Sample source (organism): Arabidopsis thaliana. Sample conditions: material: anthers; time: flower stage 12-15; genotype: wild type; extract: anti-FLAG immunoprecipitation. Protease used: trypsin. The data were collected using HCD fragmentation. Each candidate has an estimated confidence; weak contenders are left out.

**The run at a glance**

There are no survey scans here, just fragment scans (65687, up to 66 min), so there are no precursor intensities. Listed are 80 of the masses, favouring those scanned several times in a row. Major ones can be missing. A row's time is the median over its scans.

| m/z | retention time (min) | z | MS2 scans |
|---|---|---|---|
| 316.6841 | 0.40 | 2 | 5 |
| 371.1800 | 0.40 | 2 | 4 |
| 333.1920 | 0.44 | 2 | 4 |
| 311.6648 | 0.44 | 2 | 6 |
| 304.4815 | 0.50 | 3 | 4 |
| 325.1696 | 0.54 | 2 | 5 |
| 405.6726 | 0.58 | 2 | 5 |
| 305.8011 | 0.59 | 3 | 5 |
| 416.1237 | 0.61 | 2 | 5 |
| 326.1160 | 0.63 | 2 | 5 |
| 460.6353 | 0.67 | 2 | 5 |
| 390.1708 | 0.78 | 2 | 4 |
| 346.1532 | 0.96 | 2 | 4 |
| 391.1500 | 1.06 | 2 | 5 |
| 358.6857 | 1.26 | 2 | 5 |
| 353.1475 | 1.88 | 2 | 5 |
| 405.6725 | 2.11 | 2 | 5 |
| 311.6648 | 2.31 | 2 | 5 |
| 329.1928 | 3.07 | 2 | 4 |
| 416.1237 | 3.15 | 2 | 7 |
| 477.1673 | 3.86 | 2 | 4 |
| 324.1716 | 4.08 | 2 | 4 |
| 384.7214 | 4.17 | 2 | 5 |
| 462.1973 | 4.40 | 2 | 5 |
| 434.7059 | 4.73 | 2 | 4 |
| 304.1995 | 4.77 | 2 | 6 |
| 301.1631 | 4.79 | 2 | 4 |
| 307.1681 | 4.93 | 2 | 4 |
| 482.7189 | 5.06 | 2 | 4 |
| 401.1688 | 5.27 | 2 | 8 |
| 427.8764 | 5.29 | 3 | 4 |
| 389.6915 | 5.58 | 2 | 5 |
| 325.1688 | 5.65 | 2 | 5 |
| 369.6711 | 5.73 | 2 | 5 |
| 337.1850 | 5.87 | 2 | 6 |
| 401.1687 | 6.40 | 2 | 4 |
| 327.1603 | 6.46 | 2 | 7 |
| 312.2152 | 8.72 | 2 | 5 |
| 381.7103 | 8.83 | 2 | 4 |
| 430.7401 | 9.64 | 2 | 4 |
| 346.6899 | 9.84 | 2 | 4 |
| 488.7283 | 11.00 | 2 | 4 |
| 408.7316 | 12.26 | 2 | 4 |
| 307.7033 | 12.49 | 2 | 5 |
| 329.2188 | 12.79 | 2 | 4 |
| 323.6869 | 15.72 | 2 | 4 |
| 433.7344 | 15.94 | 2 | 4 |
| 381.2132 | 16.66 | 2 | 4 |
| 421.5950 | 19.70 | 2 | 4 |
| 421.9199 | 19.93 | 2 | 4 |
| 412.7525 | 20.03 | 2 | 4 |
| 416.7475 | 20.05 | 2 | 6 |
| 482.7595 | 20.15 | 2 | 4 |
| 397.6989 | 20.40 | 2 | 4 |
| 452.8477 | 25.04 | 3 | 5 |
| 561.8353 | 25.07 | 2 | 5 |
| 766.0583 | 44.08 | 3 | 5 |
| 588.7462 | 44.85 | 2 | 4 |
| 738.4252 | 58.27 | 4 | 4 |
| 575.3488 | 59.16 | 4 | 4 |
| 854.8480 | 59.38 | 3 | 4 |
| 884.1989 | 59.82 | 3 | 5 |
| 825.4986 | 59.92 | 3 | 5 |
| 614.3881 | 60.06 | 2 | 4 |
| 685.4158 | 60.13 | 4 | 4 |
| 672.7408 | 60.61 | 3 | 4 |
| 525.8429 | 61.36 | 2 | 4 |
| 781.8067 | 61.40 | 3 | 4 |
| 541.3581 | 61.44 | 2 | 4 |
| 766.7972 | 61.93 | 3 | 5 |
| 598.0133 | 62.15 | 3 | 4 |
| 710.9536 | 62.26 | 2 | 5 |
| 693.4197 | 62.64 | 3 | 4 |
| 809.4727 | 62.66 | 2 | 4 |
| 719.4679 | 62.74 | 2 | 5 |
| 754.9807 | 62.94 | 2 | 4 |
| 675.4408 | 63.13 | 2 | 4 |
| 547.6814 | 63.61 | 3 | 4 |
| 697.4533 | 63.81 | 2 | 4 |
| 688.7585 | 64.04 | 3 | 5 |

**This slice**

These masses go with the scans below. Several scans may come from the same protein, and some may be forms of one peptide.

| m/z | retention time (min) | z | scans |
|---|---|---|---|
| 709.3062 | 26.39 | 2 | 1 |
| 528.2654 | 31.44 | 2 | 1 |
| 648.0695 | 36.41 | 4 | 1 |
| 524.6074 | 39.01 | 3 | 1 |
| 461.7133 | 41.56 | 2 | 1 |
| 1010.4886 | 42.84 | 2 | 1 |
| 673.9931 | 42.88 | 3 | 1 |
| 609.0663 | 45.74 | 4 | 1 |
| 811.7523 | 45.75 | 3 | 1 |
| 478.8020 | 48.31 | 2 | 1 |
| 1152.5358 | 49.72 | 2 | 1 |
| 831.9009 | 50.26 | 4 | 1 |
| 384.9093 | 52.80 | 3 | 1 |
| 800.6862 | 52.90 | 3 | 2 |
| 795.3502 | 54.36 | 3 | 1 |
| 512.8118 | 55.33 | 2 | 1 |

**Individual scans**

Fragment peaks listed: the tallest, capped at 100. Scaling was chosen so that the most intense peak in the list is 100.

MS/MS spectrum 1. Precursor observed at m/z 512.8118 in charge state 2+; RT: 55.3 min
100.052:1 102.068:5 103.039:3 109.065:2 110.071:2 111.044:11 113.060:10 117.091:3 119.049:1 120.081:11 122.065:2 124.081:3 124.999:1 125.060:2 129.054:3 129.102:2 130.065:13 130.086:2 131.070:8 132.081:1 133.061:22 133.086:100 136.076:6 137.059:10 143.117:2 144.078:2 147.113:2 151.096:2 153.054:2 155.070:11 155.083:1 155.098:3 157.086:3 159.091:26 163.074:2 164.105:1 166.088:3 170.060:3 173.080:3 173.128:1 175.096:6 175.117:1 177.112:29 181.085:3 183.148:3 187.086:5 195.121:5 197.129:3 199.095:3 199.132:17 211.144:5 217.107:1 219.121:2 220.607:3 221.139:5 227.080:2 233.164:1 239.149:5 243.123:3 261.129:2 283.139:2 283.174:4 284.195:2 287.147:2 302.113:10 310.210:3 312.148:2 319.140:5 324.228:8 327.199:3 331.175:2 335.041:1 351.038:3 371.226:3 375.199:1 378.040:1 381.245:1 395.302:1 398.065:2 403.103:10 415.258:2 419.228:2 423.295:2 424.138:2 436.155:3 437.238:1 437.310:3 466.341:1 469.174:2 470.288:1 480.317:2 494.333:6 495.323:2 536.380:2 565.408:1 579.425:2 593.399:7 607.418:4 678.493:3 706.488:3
Putative IDs:
1. VPLILGIWGG [85%]
Peak labels: 133.061 y2, 159.091 W immonium, 197.129 b2, 310.210 b3, 319.140 y3, 395.302 a4, 423.295 b4, 536.380 b5, 565.408 a6, 593.399 b6, 678.493 a7, 706.488 b7

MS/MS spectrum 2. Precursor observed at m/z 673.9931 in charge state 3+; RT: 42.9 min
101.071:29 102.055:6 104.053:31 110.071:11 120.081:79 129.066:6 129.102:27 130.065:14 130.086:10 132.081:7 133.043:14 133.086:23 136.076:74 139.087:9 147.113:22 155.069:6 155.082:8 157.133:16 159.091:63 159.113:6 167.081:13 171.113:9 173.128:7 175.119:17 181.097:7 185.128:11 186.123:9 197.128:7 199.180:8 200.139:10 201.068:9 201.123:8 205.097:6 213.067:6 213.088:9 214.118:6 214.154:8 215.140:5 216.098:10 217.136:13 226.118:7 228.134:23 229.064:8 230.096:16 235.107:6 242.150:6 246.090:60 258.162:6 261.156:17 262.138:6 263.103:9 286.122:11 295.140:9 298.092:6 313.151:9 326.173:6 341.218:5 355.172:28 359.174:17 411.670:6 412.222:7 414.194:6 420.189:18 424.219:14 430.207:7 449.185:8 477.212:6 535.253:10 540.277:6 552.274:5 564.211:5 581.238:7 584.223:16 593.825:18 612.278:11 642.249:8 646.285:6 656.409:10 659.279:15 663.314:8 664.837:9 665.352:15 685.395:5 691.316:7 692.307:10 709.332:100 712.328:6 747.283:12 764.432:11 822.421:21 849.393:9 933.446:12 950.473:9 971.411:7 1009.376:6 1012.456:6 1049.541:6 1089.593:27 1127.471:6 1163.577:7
Putative IDs:
1. MNIADNPTNVQLPGMYNK [99%]
Peak labels: 101.071 Q immonium, 104.053 M immonium, 129.102 y1-H2O, 130.086 y1-NH3, 136.076 Y immonium, 147.113 y1, 229.064 b2-NH3, 246.090 b2, 261.156 y2, 286.122 internal PGM, 295.140 internal NPT-H2O, 313.151 internal NPT, 341.218 internal VQL, 355.172 y6^2+, 359.174 b3, 424.219 y3, 430.207 b4, 449.185 internal PGMY, 540.277 internal PTNVQ, 612.278 y5, 642.249 b6-NH3, 659.279 b6, 692.307 y6-NH3, 709.332 y6, 822.421 y7, 933.446 y8-NH3, 950.473 y8, 971.411 b9, 1049.541 y9, 1163.577 y10

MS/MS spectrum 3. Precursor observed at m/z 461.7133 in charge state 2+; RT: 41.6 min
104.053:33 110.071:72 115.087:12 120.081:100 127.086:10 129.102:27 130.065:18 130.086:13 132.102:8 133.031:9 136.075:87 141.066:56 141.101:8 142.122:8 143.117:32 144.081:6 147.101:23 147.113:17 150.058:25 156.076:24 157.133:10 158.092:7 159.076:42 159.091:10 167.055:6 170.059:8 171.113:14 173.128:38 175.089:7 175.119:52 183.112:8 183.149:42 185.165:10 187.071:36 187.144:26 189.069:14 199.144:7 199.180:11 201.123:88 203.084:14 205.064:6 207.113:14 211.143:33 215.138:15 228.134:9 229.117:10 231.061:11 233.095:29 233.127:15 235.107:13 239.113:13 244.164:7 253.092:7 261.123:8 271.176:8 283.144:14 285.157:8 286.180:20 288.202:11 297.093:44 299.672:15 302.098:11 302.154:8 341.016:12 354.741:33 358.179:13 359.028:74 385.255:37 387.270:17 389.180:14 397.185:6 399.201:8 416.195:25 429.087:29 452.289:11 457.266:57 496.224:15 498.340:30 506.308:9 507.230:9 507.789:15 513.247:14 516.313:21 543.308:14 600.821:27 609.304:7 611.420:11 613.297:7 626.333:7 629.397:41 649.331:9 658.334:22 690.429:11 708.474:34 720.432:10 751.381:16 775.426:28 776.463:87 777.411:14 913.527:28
Putative IDs:
1. MGINPIM(ox)M [80%]
Peak labels: 104.053 M immonium, 150.058 y1, 189.069 b2, 233.095 y2-CH4SO, 297.093 y2, 302.154 b3, 416.195 b4, 496.224 b5-NH3, 507.230 y4, 513.247 b5, 609.304 b6-NH3, 626.333 b6

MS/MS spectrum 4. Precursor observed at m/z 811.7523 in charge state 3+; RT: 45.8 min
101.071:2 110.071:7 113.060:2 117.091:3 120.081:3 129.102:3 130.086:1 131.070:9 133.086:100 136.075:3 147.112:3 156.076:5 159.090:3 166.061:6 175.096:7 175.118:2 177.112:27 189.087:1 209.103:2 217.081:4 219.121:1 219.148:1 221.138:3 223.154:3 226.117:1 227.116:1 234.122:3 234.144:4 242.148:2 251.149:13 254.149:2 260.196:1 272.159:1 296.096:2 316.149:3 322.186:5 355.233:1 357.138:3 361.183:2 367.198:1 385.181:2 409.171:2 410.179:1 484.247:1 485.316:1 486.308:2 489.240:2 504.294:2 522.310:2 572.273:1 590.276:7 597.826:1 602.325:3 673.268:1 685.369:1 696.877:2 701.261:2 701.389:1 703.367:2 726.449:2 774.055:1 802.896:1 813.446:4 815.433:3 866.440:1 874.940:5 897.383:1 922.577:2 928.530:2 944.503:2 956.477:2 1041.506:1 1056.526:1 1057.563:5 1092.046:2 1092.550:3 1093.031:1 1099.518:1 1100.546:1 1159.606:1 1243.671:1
Putative IDs:
1. IHASIYPGSDPTHLLQLPGSDSK [99%]
Peak labels: 101.071 Q immonium, 110.071 H immonium, 129.102 y1-H2O, 130.086 y1-NH3, 136.075 Y immonium, 147.112 y1, 223.154 a2, 234.144 y2, 251.149 b2, 254.149 internal ASI-H2O, 272.159 internal ASI, 322.186 b3, 355.233 internal LLQ, 357.138 internal PGSD, 504.294 b5-H2O, 572.273 y6-H2O, 590.276 y6, 597.826 y11^2+, 685.369 b6, 696.877 y13^2+, 703.367 y7, 774.055 y22^3+, 866.440 y17-NH3^2+, 874.940 y17^2+, 944.503 y9, 956.477 y18^2+, 1041.506 b10, 1056.526 y20^2+, 1092.046 y21^2+, 1092.550 y21^2+ M+1, 1100.546 b21^2+

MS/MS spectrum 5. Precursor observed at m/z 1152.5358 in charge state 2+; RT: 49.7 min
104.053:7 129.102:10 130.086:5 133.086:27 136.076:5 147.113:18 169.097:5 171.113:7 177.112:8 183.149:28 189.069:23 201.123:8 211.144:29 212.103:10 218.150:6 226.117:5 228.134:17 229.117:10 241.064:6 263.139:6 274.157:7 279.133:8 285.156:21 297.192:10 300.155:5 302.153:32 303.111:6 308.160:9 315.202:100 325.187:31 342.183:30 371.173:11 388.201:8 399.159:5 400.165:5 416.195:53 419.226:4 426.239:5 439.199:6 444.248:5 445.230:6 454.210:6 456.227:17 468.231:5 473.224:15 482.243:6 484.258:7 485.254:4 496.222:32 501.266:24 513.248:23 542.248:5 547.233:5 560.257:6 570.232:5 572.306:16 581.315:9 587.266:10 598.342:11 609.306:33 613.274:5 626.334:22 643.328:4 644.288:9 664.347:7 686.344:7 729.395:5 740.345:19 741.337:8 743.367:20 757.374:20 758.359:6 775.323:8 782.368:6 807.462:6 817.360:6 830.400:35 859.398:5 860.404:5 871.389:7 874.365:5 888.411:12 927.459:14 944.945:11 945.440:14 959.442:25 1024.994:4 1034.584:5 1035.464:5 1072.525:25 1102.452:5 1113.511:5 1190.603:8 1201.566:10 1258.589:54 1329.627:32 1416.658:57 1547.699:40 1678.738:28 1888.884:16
Putative IDs:
1. MGINPIMMSAGELESGNAGEPAK [99%]
Peak labels: 104.053 M immonium, 129.102 y1-H2O, 130.086 y1-NH3, 147.113 y1, 169.097 internal PA, 171.113 internal GI, 183.149 internal PI-CO, 189.069 b2, 201.123 y2-NH3, 211.144 internal PI, 212.103 internal NP, 218.150 y2, 228.134 internal IN, 274.157 a3, 285.156 internal GIN, 297.192 y3-H2O, 300.155 internal GEL, 302.153 b3, 315.202 y3, 325.187 internal INP, 342.183 internal PIM, 388.201 a4, 416.195 b4, 426.239 y4-H2O, 444.248 y4, 456.227 internal NPIM, 473.224 internal PIMM, 485.254 a5, 496.222 b5-NH3, 501.266 y5, 513.248 b5, 560.257 internal PIMMS, 572.306 y6, 609.306 b6-NH3, 626.334 b6, 686.344 y7, 740.345 b7-NH3, 743.367 y8, 757.374 b7, 830.400 y9, 871.389 b8-NH3, 888.411 b8, 944.945 y19^2+, 945.440 y19^2+ M+1, 959.442 y10, 1072.525 y11, 1201.566 y12, 1258.589 y13, 1329.627 y14, 1416.658 y15, 1547.699 y16, 1678.738 y17, 1888.884 y19

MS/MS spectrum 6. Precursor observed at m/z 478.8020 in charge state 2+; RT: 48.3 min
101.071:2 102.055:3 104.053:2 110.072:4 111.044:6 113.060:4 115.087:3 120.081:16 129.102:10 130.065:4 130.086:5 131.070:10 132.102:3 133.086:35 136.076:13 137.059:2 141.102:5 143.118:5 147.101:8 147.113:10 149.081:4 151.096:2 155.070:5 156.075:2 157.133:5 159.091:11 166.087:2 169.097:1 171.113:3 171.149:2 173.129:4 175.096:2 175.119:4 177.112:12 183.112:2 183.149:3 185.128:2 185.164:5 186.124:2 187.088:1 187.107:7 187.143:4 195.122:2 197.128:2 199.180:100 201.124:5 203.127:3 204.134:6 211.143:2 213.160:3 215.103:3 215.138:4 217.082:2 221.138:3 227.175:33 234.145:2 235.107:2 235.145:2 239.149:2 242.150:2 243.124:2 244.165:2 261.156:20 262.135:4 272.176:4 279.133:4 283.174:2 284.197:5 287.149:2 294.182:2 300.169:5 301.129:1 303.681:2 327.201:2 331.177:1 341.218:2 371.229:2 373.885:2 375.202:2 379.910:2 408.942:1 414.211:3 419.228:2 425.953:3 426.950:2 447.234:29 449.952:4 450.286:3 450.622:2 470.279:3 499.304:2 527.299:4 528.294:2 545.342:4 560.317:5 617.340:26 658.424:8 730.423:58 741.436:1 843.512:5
Putative IDs:
1. LILGIWGGK [99%]
Peak labels: 129.102 y1-H2O, 130.086 y1-NH3, 143.118 internal LG-CO, 147.113 y1, 159.091 W immonium, 171.113 internal LG, 186.124 y2-H2O, 187.107 y2-NH3, 199.180 a2, 204.134 y2, 227.175 b2, 261.156 y3, 272.176 internal IW-CO, 284.197 internal ILG, 300.169 internal IW, 301.129 internal WGG, 414.211 internal GIWG, 447.234 y4, 470.279 internal LGIW, 560.317 y5, 617.340 y6, 730.423 y7, 843.512 y8

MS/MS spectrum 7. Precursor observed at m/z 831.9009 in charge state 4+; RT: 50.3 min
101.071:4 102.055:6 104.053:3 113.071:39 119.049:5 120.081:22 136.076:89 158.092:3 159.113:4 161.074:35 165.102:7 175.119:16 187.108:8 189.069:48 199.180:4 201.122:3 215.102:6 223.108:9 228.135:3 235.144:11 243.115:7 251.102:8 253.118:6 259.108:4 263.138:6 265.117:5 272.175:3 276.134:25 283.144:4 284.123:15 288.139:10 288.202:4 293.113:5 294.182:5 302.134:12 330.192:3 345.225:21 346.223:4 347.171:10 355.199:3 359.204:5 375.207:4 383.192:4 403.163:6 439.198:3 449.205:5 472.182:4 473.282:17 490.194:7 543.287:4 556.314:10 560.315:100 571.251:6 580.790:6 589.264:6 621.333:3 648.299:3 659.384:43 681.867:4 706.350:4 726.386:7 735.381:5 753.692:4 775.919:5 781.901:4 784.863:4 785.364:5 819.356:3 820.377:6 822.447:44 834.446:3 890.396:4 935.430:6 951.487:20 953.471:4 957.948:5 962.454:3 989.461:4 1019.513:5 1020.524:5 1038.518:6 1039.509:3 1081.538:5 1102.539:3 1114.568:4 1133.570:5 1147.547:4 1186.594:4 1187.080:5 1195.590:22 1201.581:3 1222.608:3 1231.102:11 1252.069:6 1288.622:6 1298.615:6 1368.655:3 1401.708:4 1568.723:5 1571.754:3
Putative IDs:
1. GMVDSVFQAPMGTGTHHAVLSSYEYVSQGLR [99%]
Peak labels: 101.071 Q immonium, 102.055 E immonium, 104.053 M immonium, 120.081 F immonium, 136.076 Y immonium, 158.092 y1-NH3, 159.113 internal SV-CO, 161.074 a2, 175.119 y1, 187.108 internal SV, 189.069 b2, 201.122 internal LS, 215.102 internal VD, 223.108 internal SY-CO, 235.144 internal YV-CO, 251.102 internal SY, 263.138 internal YV, 265.117 internal YE-CO, 276.134 internal FQ, 284.123 internal VDS-H2O, 288.139 b3, 288.202 y2, 293.113 internal YE, 302.134 internal VDS, 330.192 y6^2+, 345.225 y3, 347.171 internal FQA, 403.163 b4, 449.205 internal DSVF, 472.182 b5-H2O, 473.282 y4, 490.194 b5, 543.287 y5-NH3, 560.315 y5, 571.251 b6-H2O, 589.264 b6, 659.384 y6, 822.447 y7, 935.430 b9, 951.487 y8, 962.454 b19^2+, 1081.538 y20^2+, 1114.568 y9, 1186.594 y22-H2O^2+, 1187.080 y22-NH3^2+, 1195.590 y22^2+, 1201.581 y10, 1222.608 y23-NH3^2+, 1231.102 y23^2+, 1252.069 b24^2+, 1288.622 y11, 1368.655 y25^2+, 1401.708 y12

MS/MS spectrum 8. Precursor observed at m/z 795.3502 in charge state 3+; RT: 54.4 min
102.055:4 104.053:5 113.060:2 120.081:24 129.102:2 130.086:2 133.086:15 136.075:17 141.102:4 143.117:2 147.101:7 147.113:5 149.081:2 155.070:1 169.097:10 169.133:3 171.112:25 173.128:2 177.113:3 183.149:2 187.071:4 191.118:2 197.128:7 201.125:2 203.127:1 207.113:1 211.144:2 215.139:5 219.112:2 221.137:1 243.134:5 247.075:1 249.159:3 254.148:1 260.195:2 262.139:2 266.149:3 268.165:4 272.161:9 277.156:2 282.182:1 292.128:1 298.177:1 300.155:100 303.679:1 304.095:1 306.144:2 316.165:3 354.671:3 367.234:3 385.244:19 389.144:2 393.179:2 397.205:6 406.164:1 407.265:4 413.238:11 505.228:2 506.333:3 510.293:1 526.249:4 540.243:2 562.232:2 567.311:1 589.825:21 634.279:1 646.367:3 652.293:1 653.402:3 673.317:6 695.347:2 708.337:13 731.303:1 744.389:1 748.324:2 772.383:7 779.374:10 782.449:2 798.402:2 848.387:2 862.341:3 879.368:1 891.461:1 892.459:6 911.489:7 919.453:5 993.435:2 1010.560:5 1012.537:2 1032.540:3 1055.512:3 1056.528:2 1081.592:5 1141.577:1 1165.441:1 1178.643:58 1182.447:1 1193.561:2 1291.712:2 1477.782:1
Putative IDs:
1. QYNLDNMMDGFYIAPAFMDK [99%]
Peak labels: 104.053 M immonium, 120.081 F immonium, 129.102 y1-H2O, 130.086 y1-NH3, 136.075 Y immonium, 147.113 y1, 262.139 y2, 292.128 b2, 306.144 y5^2+, 354.671 y6^2+, 389.144 b3-NH3, 393.179 y3, 406.164 b3, 540.243 y4, 634.279 b5, 708.337 y6, 731.303 b6-NH3, 748.324 b6, 779.374 y7, 862.341 b7-NH3, 879.368 b7, 892.459 y8, 1055.512 y9, 1165.441 b10-NH3, 1182.447 b10
Another precursor seems to contribute: IGEIPAVEEFVFLK [z=2] - 171.112 b2, 260.195 y2, 300.155 b3, 407.265 y3, 413.238 b4, 506.333 y4, 510.293 b5, 653.402 y5, 911.489 y7, 1081.592 y9, 1178.643 y10, 1477.782 y13

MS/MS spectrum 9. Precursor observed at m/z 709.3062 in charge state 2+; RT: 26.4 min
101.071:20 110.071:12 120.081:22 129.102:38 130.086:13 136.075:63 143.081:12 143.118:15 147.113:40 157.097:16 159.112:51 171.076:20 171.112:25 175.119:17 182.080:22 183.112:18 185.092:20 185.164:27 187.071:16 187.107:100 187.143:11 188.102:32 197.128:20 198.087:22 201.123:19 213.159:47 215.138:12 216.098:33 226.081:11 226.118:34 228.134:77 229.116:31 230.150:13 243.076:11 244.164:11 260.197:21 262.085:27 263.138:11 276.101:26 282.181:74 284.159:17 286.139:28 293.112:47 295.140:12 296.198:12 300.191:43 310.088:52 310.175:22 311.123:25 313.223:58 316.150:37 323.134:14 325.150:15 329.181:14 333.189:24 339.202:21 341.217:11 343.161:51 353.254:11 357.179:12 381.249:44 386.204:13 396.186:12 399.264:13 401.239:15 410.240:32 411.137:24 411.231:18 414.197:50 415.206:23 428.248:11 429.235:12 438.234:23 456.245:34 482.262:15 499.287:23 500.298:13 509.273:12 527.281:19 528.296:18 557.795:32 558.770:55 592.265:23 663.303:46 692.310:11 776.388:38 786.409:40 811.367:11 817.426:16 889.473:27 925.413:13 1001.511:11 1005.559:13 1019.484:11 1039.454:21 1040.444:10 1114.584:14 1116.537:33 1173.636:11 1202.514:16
Putative IDs:
1. NTYNNFC(cam)EDLK [90%]
Peak labels: 120.081 F immonium, 129.102 y1-H2O, 130.086 y1-NH3, 136.075 Y immonium, 147.113 y1, 188.102 a2, 198.087 b2-H2O, 216.098 b2, 260.197 y2, 811.367 y6, 925.413 y7, 1039.454 y8, 1202.514 y9

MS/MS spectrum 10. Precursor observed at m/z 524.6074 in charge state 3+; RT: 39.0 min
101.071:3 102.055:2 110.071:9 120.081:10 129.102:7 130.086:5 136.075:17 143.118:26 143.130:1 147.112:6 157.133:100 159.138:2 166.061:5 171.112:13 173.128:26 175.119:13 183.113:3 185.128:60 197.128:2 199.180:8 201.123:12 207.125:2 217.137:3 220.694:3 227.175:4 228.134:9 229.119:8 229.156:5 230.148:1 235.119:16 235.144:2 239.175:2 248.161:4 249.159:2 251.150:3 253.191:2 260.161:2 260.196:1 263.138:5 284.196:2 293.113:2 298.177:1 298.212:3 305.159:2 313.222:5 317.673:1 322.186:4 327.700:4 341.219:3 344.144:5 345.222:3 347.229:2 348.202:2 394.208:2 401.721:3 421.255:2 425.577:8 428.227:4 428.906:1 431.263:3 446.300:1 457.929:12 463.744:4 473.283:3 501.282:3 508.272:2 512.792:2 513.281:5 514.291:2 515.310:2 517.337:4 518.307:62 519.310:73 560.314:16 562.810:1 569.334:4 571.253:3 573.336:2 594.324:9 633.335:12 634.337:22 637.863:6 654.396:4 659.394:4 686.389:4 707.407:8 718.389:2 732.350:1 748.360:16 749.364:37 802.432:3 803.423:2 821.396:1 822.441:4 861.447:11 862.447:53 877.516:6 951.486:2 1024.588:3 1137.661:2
Against scan 7, the neutral mass is about 1752.77 Da lighter. The peaks in common include scan 7's y1, y3, y4, y5, y7 and y8.
Putative IDs:
1. AVLSSYEYVSQGLR [90%]
Peak labels: 101.071 Q immonium, 102.055 E immonium, 136.075 Y immonium, 143.118 a2, 171.112 b2, 175.119 y1, 284.196 b3, 345.222 y3, 473.283 y4, 560.314 y5, 732.350 b7-H2O, 822.441 y7, 951.486 y8

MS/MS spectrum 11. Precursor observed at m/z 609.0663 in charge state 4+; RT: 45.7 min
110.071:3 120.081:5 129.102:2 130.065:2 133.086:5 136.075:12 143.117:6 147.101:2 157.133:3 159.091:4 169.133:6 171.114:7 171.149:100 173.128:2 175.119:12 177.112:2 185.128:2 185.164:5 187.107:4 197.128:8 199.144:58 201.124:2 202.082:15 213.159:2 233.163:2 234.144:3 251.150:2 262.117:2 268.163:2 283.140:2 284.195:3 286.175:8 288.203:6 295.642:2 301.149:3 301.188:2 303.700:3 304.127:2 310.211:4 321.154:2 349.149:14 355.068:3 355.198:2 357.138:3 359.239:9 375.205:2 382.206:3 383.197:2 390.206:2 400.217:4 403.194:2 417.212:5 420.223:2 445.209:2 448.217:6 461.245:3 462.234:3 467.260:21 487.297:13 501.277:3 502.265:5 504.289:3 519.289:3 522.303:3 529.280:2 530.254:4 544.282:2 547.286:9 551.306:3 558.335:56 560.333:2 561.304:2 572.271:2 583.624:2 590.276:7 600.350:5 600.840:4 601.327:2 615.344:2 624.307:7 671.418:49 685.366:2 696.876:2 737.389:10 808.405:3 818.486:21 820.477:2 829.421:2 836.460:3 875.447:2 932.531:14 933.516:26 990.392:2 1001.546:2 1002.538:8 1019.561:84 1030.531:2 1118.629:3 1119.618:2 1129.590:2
Same neutral mass as scan 4, at another charge and at about the same time. Recurring here: scan 4's b2, b6, y2, y6 and y13^2+.
Putative IDs:
1. IHASIYPGSDPTHLLQLPGSDSK [90%]
Peak labels: 110.071 H immonium, 129.102 y1-H2O, 136.075 Y immonium, 234.144 y2, 251.150 b2, 295.642 y6^2+, 420.223 b8^2+, 504.289 b5-H2O, 522.303 b5, 572.271 y6-H2O, 590.276 y6, 685.366 b6, 696.876 y13^2+
Another precursor seems to contribute: VVSNFIAQALR [z=2] - 175.119 y1, 199.144 b2, 286.175 b3, 288.203 y2, 359.239 y3, 400.217 b4, 487.297 y4, 547.286 b5, 558.335 y5, 671.418 y6, 818.486 y7, 932.531 y8, 1019.561 y9, 1118.629 y10

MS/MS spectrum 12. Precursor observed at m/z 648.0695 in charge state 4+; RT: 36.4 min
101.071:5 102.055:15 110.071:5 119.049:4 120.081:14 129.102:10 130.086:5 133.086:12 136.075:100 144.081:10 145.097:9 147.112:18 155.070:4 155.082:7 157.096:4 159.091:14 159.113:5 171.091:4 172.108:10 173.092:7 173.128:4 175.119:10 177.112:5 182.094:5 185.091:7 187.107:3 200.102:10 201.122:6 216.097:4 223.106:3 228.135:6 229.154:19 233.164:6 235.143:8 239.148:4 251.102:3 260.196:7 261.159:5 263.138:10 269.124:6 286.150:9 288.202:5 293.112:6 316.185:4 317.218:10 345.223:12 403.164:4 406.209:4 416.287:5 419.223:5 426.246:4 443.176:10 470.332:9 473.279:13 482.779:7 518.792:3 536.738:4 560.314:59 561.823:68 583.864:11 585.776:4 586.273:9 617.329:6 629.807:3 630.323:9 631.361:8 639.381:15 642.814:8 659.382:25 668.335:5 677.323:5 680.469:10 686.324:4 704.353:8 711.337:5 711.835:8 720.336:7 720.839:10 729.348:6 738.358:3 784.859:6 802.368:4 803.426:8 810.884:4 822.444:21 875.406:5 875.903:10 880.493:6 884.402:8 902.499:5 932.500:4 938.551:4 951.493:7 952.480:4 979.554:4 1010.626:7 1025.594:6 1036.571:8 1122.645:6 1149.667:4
Compared with scan 7, the neutral mass is about 735.33 Da lighter. Recurring here: scan 7's y1, y2, y3, y4, y5, y6, y7 and y8. Moved by the same mass, divided by the ion's charge: that scan's b9 to 200.102 (b2 here), b24^2+ to 884.402 (b17^2+ here).
Putative IDs:
1. QAPMGTGTHHAVLSSYEYVSQGLR [90%]
Peak labels: 101.071 a1, 102.055 E immonium, 110.071 H immonium, 136.075 Y immonium, 172.108 a2, 175.119 y1, 182.094 b2-H2O, 200.102 b2, 216.097 internal GTG, 288.202 y2, 345.223 y3, 473.279 y4, 536.738 b11-NH3^2+, 560.314 y5, 585.776 b12-H2O^2+, 642.814 b13-NH3^2+, 659.382 y6, 677.323 b19^3+, 686.324 b14-NH3^2+, 729.348 b15-H2O^2+, 738.358 b15^2+, 810.884 b16-H2O^2+, 822.444 y7, 875.406 b17-H2O^2+, 875.903 b17-NH3^2+, 884.402 b17^2+, 951.493 y8

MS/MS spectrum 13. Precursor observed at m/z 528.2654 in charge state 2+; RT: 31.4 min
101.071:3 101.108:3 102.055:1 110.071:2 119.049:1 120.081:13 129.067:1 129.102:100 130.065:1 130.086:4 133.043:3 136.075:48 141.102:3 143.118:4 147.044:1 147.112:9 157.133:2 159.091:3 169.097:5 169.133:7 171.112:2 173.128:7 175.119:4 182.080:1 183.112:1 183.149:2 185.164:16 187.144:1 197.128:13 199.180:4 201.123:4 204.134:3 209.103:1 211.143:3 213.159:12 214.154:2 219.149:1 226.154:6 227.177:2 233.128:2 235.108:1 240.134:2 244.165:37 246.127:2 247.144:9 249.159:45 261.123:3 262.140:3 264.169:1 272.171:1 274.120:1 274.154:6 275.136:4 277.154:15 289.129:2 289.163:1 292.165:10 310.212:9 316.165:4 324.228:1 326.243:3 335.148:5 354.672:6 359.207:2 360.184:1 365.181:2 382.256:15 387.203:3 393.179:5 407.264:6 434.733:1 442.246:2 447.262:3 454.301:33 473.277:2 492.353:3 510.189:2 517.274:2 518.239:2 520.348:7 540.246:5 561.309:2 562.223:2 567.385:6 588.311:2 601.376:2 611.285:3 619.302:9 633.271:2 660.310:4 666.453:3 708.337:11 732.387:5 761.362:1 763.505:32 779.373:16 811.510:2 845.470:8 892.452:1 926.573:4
Relative to scan 8, this peptide measures about 1328.51 Da lighter. Recurring here: that scan's y1, y2, y3, y4, y6, y6^2+, y7 and y8.
Putative IDs:
1. YIAPAFMDK [99%]
Peak labels: 101.108 K immonium, 120.081 F immonium, 129.102 y1-H2O, 130.086 y1-NH3, 136.075 Y immonium, 147.112 y1, 240.134 internal APA, 249.159 a2, 262.140 y2, 277.154 b2, 316.165 internal PAF, 354.672 y6^2+, 387.203 internal APAF, 393.179 y3, 540.246 y4, 611.285 y5, 708.337 y6, 761.362 y7-H2O, 779.373 y7, 892.452 y8

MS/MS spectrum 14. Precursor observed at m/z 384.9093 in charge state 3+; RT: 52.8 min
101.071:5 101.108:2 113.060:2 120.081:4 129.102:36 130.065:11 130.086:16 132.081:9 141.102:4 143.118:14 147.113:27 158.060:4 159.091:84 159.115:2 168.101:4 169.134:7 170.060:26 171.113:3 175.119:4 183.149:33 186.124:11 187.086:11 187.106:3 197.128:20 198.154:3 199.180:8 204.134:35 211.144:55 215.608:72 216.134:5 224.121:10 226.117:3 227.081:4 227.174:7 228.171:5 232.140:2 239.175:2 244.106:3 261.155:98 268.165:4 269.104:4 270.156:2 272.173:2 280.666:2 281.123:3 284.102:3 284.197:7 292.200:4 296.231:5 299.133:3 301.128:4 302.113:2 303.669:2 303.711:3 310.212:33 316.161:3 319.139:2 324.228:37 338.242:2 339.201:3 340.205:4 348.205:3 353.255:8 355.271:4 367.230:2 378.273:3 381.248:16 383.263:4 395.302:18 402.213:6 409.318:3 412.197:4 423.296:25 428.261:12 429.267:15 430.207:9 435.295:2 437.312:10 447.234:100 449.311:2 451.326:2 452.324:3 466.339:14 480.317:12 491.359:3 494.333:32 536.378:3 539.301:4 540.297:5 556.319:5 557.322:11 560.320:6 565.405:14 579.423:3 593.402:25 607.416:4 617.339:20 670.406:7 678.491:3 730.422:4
Compared with scan 1, the neutral mass is about 128.10 Da heavier. Recurring here: scan 1's b2, b3, b4, b5 and b6. Shifted by that mass: that scan's y2 to 261.155 (y3 here), y3 to 447.234 (y4 here).
Putative IDs:
1. VPLILGIWGGK [99%]
Peak labels: 101.108 K immonium, 129.102 y1-H2O, 130.086 y1-NH3, 143.118 internal LG-CO, 147.113 y1, 159.091 W immonium, 169.134 a2, 171.113 internal LG, 183.149 internal PL-CO, 186.124 y2-H2O, 187.106 y2-NH3, 197.128 b2, 199.180 internal LI-CO, 204.134 y2, 211.144 internal PL, 215.608 y4-NH3^2+, 224.121 y4^2+, 227.174 internal LI, 244.106 internal WG, 261.155 y3, 280.666 y5^2+, 284.197 internal ILG, 292.200 b3-H2O, 301.128 internal WGG, 310.212 b3, 324.228 internal PLI, 395.302 a4, 423.296 b4, 430.207 y4-NH3, 437.312 internal PLIL, 447.234 y4, 494.333 internal PLILG, 536.378 b5, 560.320 y5, 565.405 a6, 593.402 b6, 607.416 internal PLILGI, 617.339 y6, 730.422 y7

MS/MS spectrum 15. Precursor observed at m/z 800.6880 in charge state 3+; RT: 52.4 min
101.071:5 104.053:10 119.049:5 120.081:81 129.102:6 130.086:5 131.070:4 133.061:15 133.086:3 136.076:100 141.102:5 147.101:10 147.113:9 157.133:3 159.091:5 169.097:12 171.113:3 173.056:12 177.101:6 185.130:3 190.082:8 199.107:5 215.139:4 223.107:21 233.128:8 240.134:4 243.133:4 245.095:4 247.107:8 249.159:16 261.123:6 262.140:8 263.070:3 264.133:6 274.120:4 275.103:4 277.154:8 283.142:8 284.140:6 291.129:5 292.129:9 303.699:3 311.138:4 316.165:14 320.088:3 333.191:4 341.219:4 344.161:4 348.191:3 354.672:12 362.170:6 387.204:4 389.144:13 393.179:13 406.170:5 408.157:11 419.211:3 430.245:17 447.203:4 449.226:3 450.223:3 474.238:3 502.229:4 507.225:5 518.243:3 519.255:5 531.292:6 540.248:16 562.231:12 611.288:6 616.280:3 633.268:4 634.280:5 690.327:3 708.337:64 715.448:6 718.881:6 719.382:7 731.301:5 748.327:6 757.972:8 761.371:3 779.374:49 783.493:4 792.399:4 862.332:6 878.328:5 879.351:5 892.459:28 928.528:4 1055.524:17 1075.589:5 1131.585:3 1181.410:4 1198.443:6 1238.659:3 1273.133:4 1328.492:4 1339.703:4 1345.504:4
Relative to scan 8, the neutral mass is about 16.01 Da heavier. Recurring here: that scan's y2, y3, y4, y6, y6^2+, y7, y8 and y9. Shifted by that mass: that scan's b10 to 1198.443.
Putative IDs:
1. QYNLDNMM(ox)DGFYIAPAFMDK [70%]
2. QYNLDNM(ox)MDGFYIAPAFMDK [20%]
Same sequence; the site is what is uncertain.
Peak labels, assuming the first: 101.071 a1, 104.053 M immonium, 120.081 F immonium, 129.102 y1-H2O, 130.086 y1-NH3, 136.076 Y immonium, 141.102 internal AP-CO, 147.113 y1, 157.133 internal IA-CO, 169.097 internal AP, 173.056 internal DG, 185.130 internal IA, 240.134 internal APA, 249.159 internal YI-CO, 262.140 y2, 263.070 internal M(ox)D, 264.133 a2, 274.120 b2-H2O, 275.103 b2-NH3, 277.154 internal YI, 283.142 internal FY-CO, 292.129 b2, 311.138 internal FY, 316.165 internal PAF, 320.088 internal M(ox)DG, 348.191 internal YIA, 354.672 y6^2+, 387.204 internal APAF, 389.144 b3-NH3, 393.179 y3, 406.170 b3, 447.203 internal PAFM, 502.229 b4-NH3, 519.255 b4, 540.248 y4, 562.231 internal PAFMD, 611.288 y5, 634.280 b5, 690.327 y6-H2O, 708.337 y6, 731.301 b6-NH3, 748.327 b6, 761.371 y7-H2O, 779.374 y7, 862.332 b7-NH3, 892.459 y8, 1055.524 y9, 1181.410 b10-NH3, 1198.443 b10, 1328.492 b11-NH3, 1345.504 b11

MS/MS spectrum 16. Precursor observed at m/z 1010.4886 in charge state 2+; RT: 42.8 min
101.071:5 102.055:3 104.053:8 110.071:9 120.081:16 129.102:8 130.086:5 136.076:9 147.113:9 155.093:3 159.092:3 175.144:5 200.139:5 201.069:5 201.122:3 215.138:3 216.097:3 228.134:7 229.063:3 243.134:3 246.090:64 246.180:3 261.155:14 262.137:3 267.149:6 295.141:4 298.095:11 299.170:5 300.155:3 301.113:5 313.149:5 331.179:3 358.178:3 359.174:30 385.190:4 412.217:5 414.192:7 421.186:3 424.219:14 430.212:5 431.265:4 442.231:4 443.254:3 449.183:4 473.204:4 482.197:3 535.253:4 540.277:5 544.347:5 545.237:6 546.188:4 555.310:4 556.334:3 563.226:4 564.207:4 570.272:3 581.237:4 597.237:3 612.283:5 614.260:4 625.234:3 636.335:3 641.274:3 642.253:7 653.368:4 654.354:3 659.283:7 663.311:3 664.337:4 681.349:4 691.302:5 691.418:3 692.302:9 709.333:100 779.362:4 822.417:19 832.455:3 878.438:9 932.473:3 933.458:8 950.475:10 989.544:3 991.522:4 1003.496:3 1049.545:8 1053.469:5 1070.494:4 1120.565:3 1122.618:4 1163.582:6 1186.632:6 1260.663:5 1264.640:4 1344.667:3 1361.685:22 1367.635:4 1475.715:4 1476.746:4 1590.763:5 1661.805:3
The same neutral mass as scan 2, in a different charge state and at about the same time. Shared peaks include that scan's y2, y3, y5, y6, y7, y8, y9 and y10.
Putative IDs:
1. MNIADNPTNVQLPGMYNK [99%]
Peak labels: 101.071 Q immonium, 104.053 M immonium, 129.102 y1-H2O, 130.086 y1-NH3, 136.076 Y immonium, 147.113 y1, 200.139 internal NI-CO, 216.097 internal TN, 228.134 internal NI, 229.063 b2-NH3, 246.090 b2, 261.155 y2, 295.141 internal NPT-H2O, 299.170 internal NIA, 300.155 internal IAD, 301.113 internal ADN, 313.149 internal NPT, 331.179 a3, 359.174 b3, 412.217 internal PTNV, 424.219 y3, 430.212 b4, 449.183 internal PGMY, 540.277 internal PTNVQ, 545.237 b5, 563.226 internal PGMYN, 612.283 y5, 641.274 b6-H2O, 642.253 b6-NH3, 659.283 b6, 681.349 y12^2+, 692.302 y6-NH3, 709.333 y6, 822.417 y7, 933.458 y8-NH3, 950.475 y8, 1049.545 y9, 1053.469 b10-NH3, 1070.494 b10, 1163.582 y10, 1264.640 y11, 1344.667 y12-NH3, 1361.685 y12, 1590.763 y14, 1661.805 y15

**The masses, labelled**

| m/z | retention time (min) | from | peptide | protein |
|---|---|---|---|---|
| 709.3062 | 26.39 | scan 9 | NTYNNFC(cam)EDLK | CHLH |
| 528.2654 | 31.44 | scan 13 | YIAPAFMDK | RCA |
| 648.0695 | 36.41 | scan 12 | QAPMGTGTHHAVLSSYEYVSQGLR | RCA |
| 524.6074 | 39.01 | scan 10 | AVLSSYEYVSQGLR | RCA |
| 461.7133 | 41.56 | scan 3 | MGINPIM(ox)M (uncertain) | RCA, if the peptide is right |
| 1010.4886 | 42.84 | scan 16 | MNIADNPTNVQLPGMYNK | RCA |
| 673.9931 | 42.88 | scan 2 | MNIADNPTNVQLPGMYNK | RCA |
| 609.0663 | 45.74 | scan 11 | IHASIYPGSDPTHLLQLPGSDSK | NAD-dependent epimerase/dehydratase domain-containing protein (A0A654ERB4) |
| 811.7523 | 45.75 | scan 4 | IHASIYPGSDPTHLLQLPGSDSK | NAD-dependent epimerase/dehydratase domain-containing protein (A0A654ERB4) |
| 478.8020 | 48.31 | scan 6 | LILGIWGGK | RCA |
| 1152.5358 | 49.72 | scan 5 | MGINPIMMSAGELESGNAGEPAK | RCA |
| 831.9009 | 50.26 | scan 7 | GMVDSVFQAPMGTGTHHAVLSSYEYVSQGLR | RCA |
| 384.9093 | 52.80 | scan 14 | VPLILGIWGGK | RCA |
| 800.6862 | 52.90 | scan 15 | QYNLDNMM(ox)DGFYIAPAFMDK (site uncertain) | RCA |
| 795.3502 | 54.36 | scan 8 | QYNLDNMMDGFYIAPAFMDK | RCA |
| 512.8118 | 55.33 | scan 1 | VPLILGIWGG | RCA |

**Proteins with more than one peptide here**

- Scans 1, 2, 5, 6, 7, 8, 10, 12, 13, 14, 15 and 16: 10 peptides of Ribulose bisphosphate carboxylase/oxygenase activase, chloroplastic (RCA, P10896). These scans cover residues 90-140, 157-167, 182-204 and 255-272 of its 474 residues. Scan 3 may belong here too.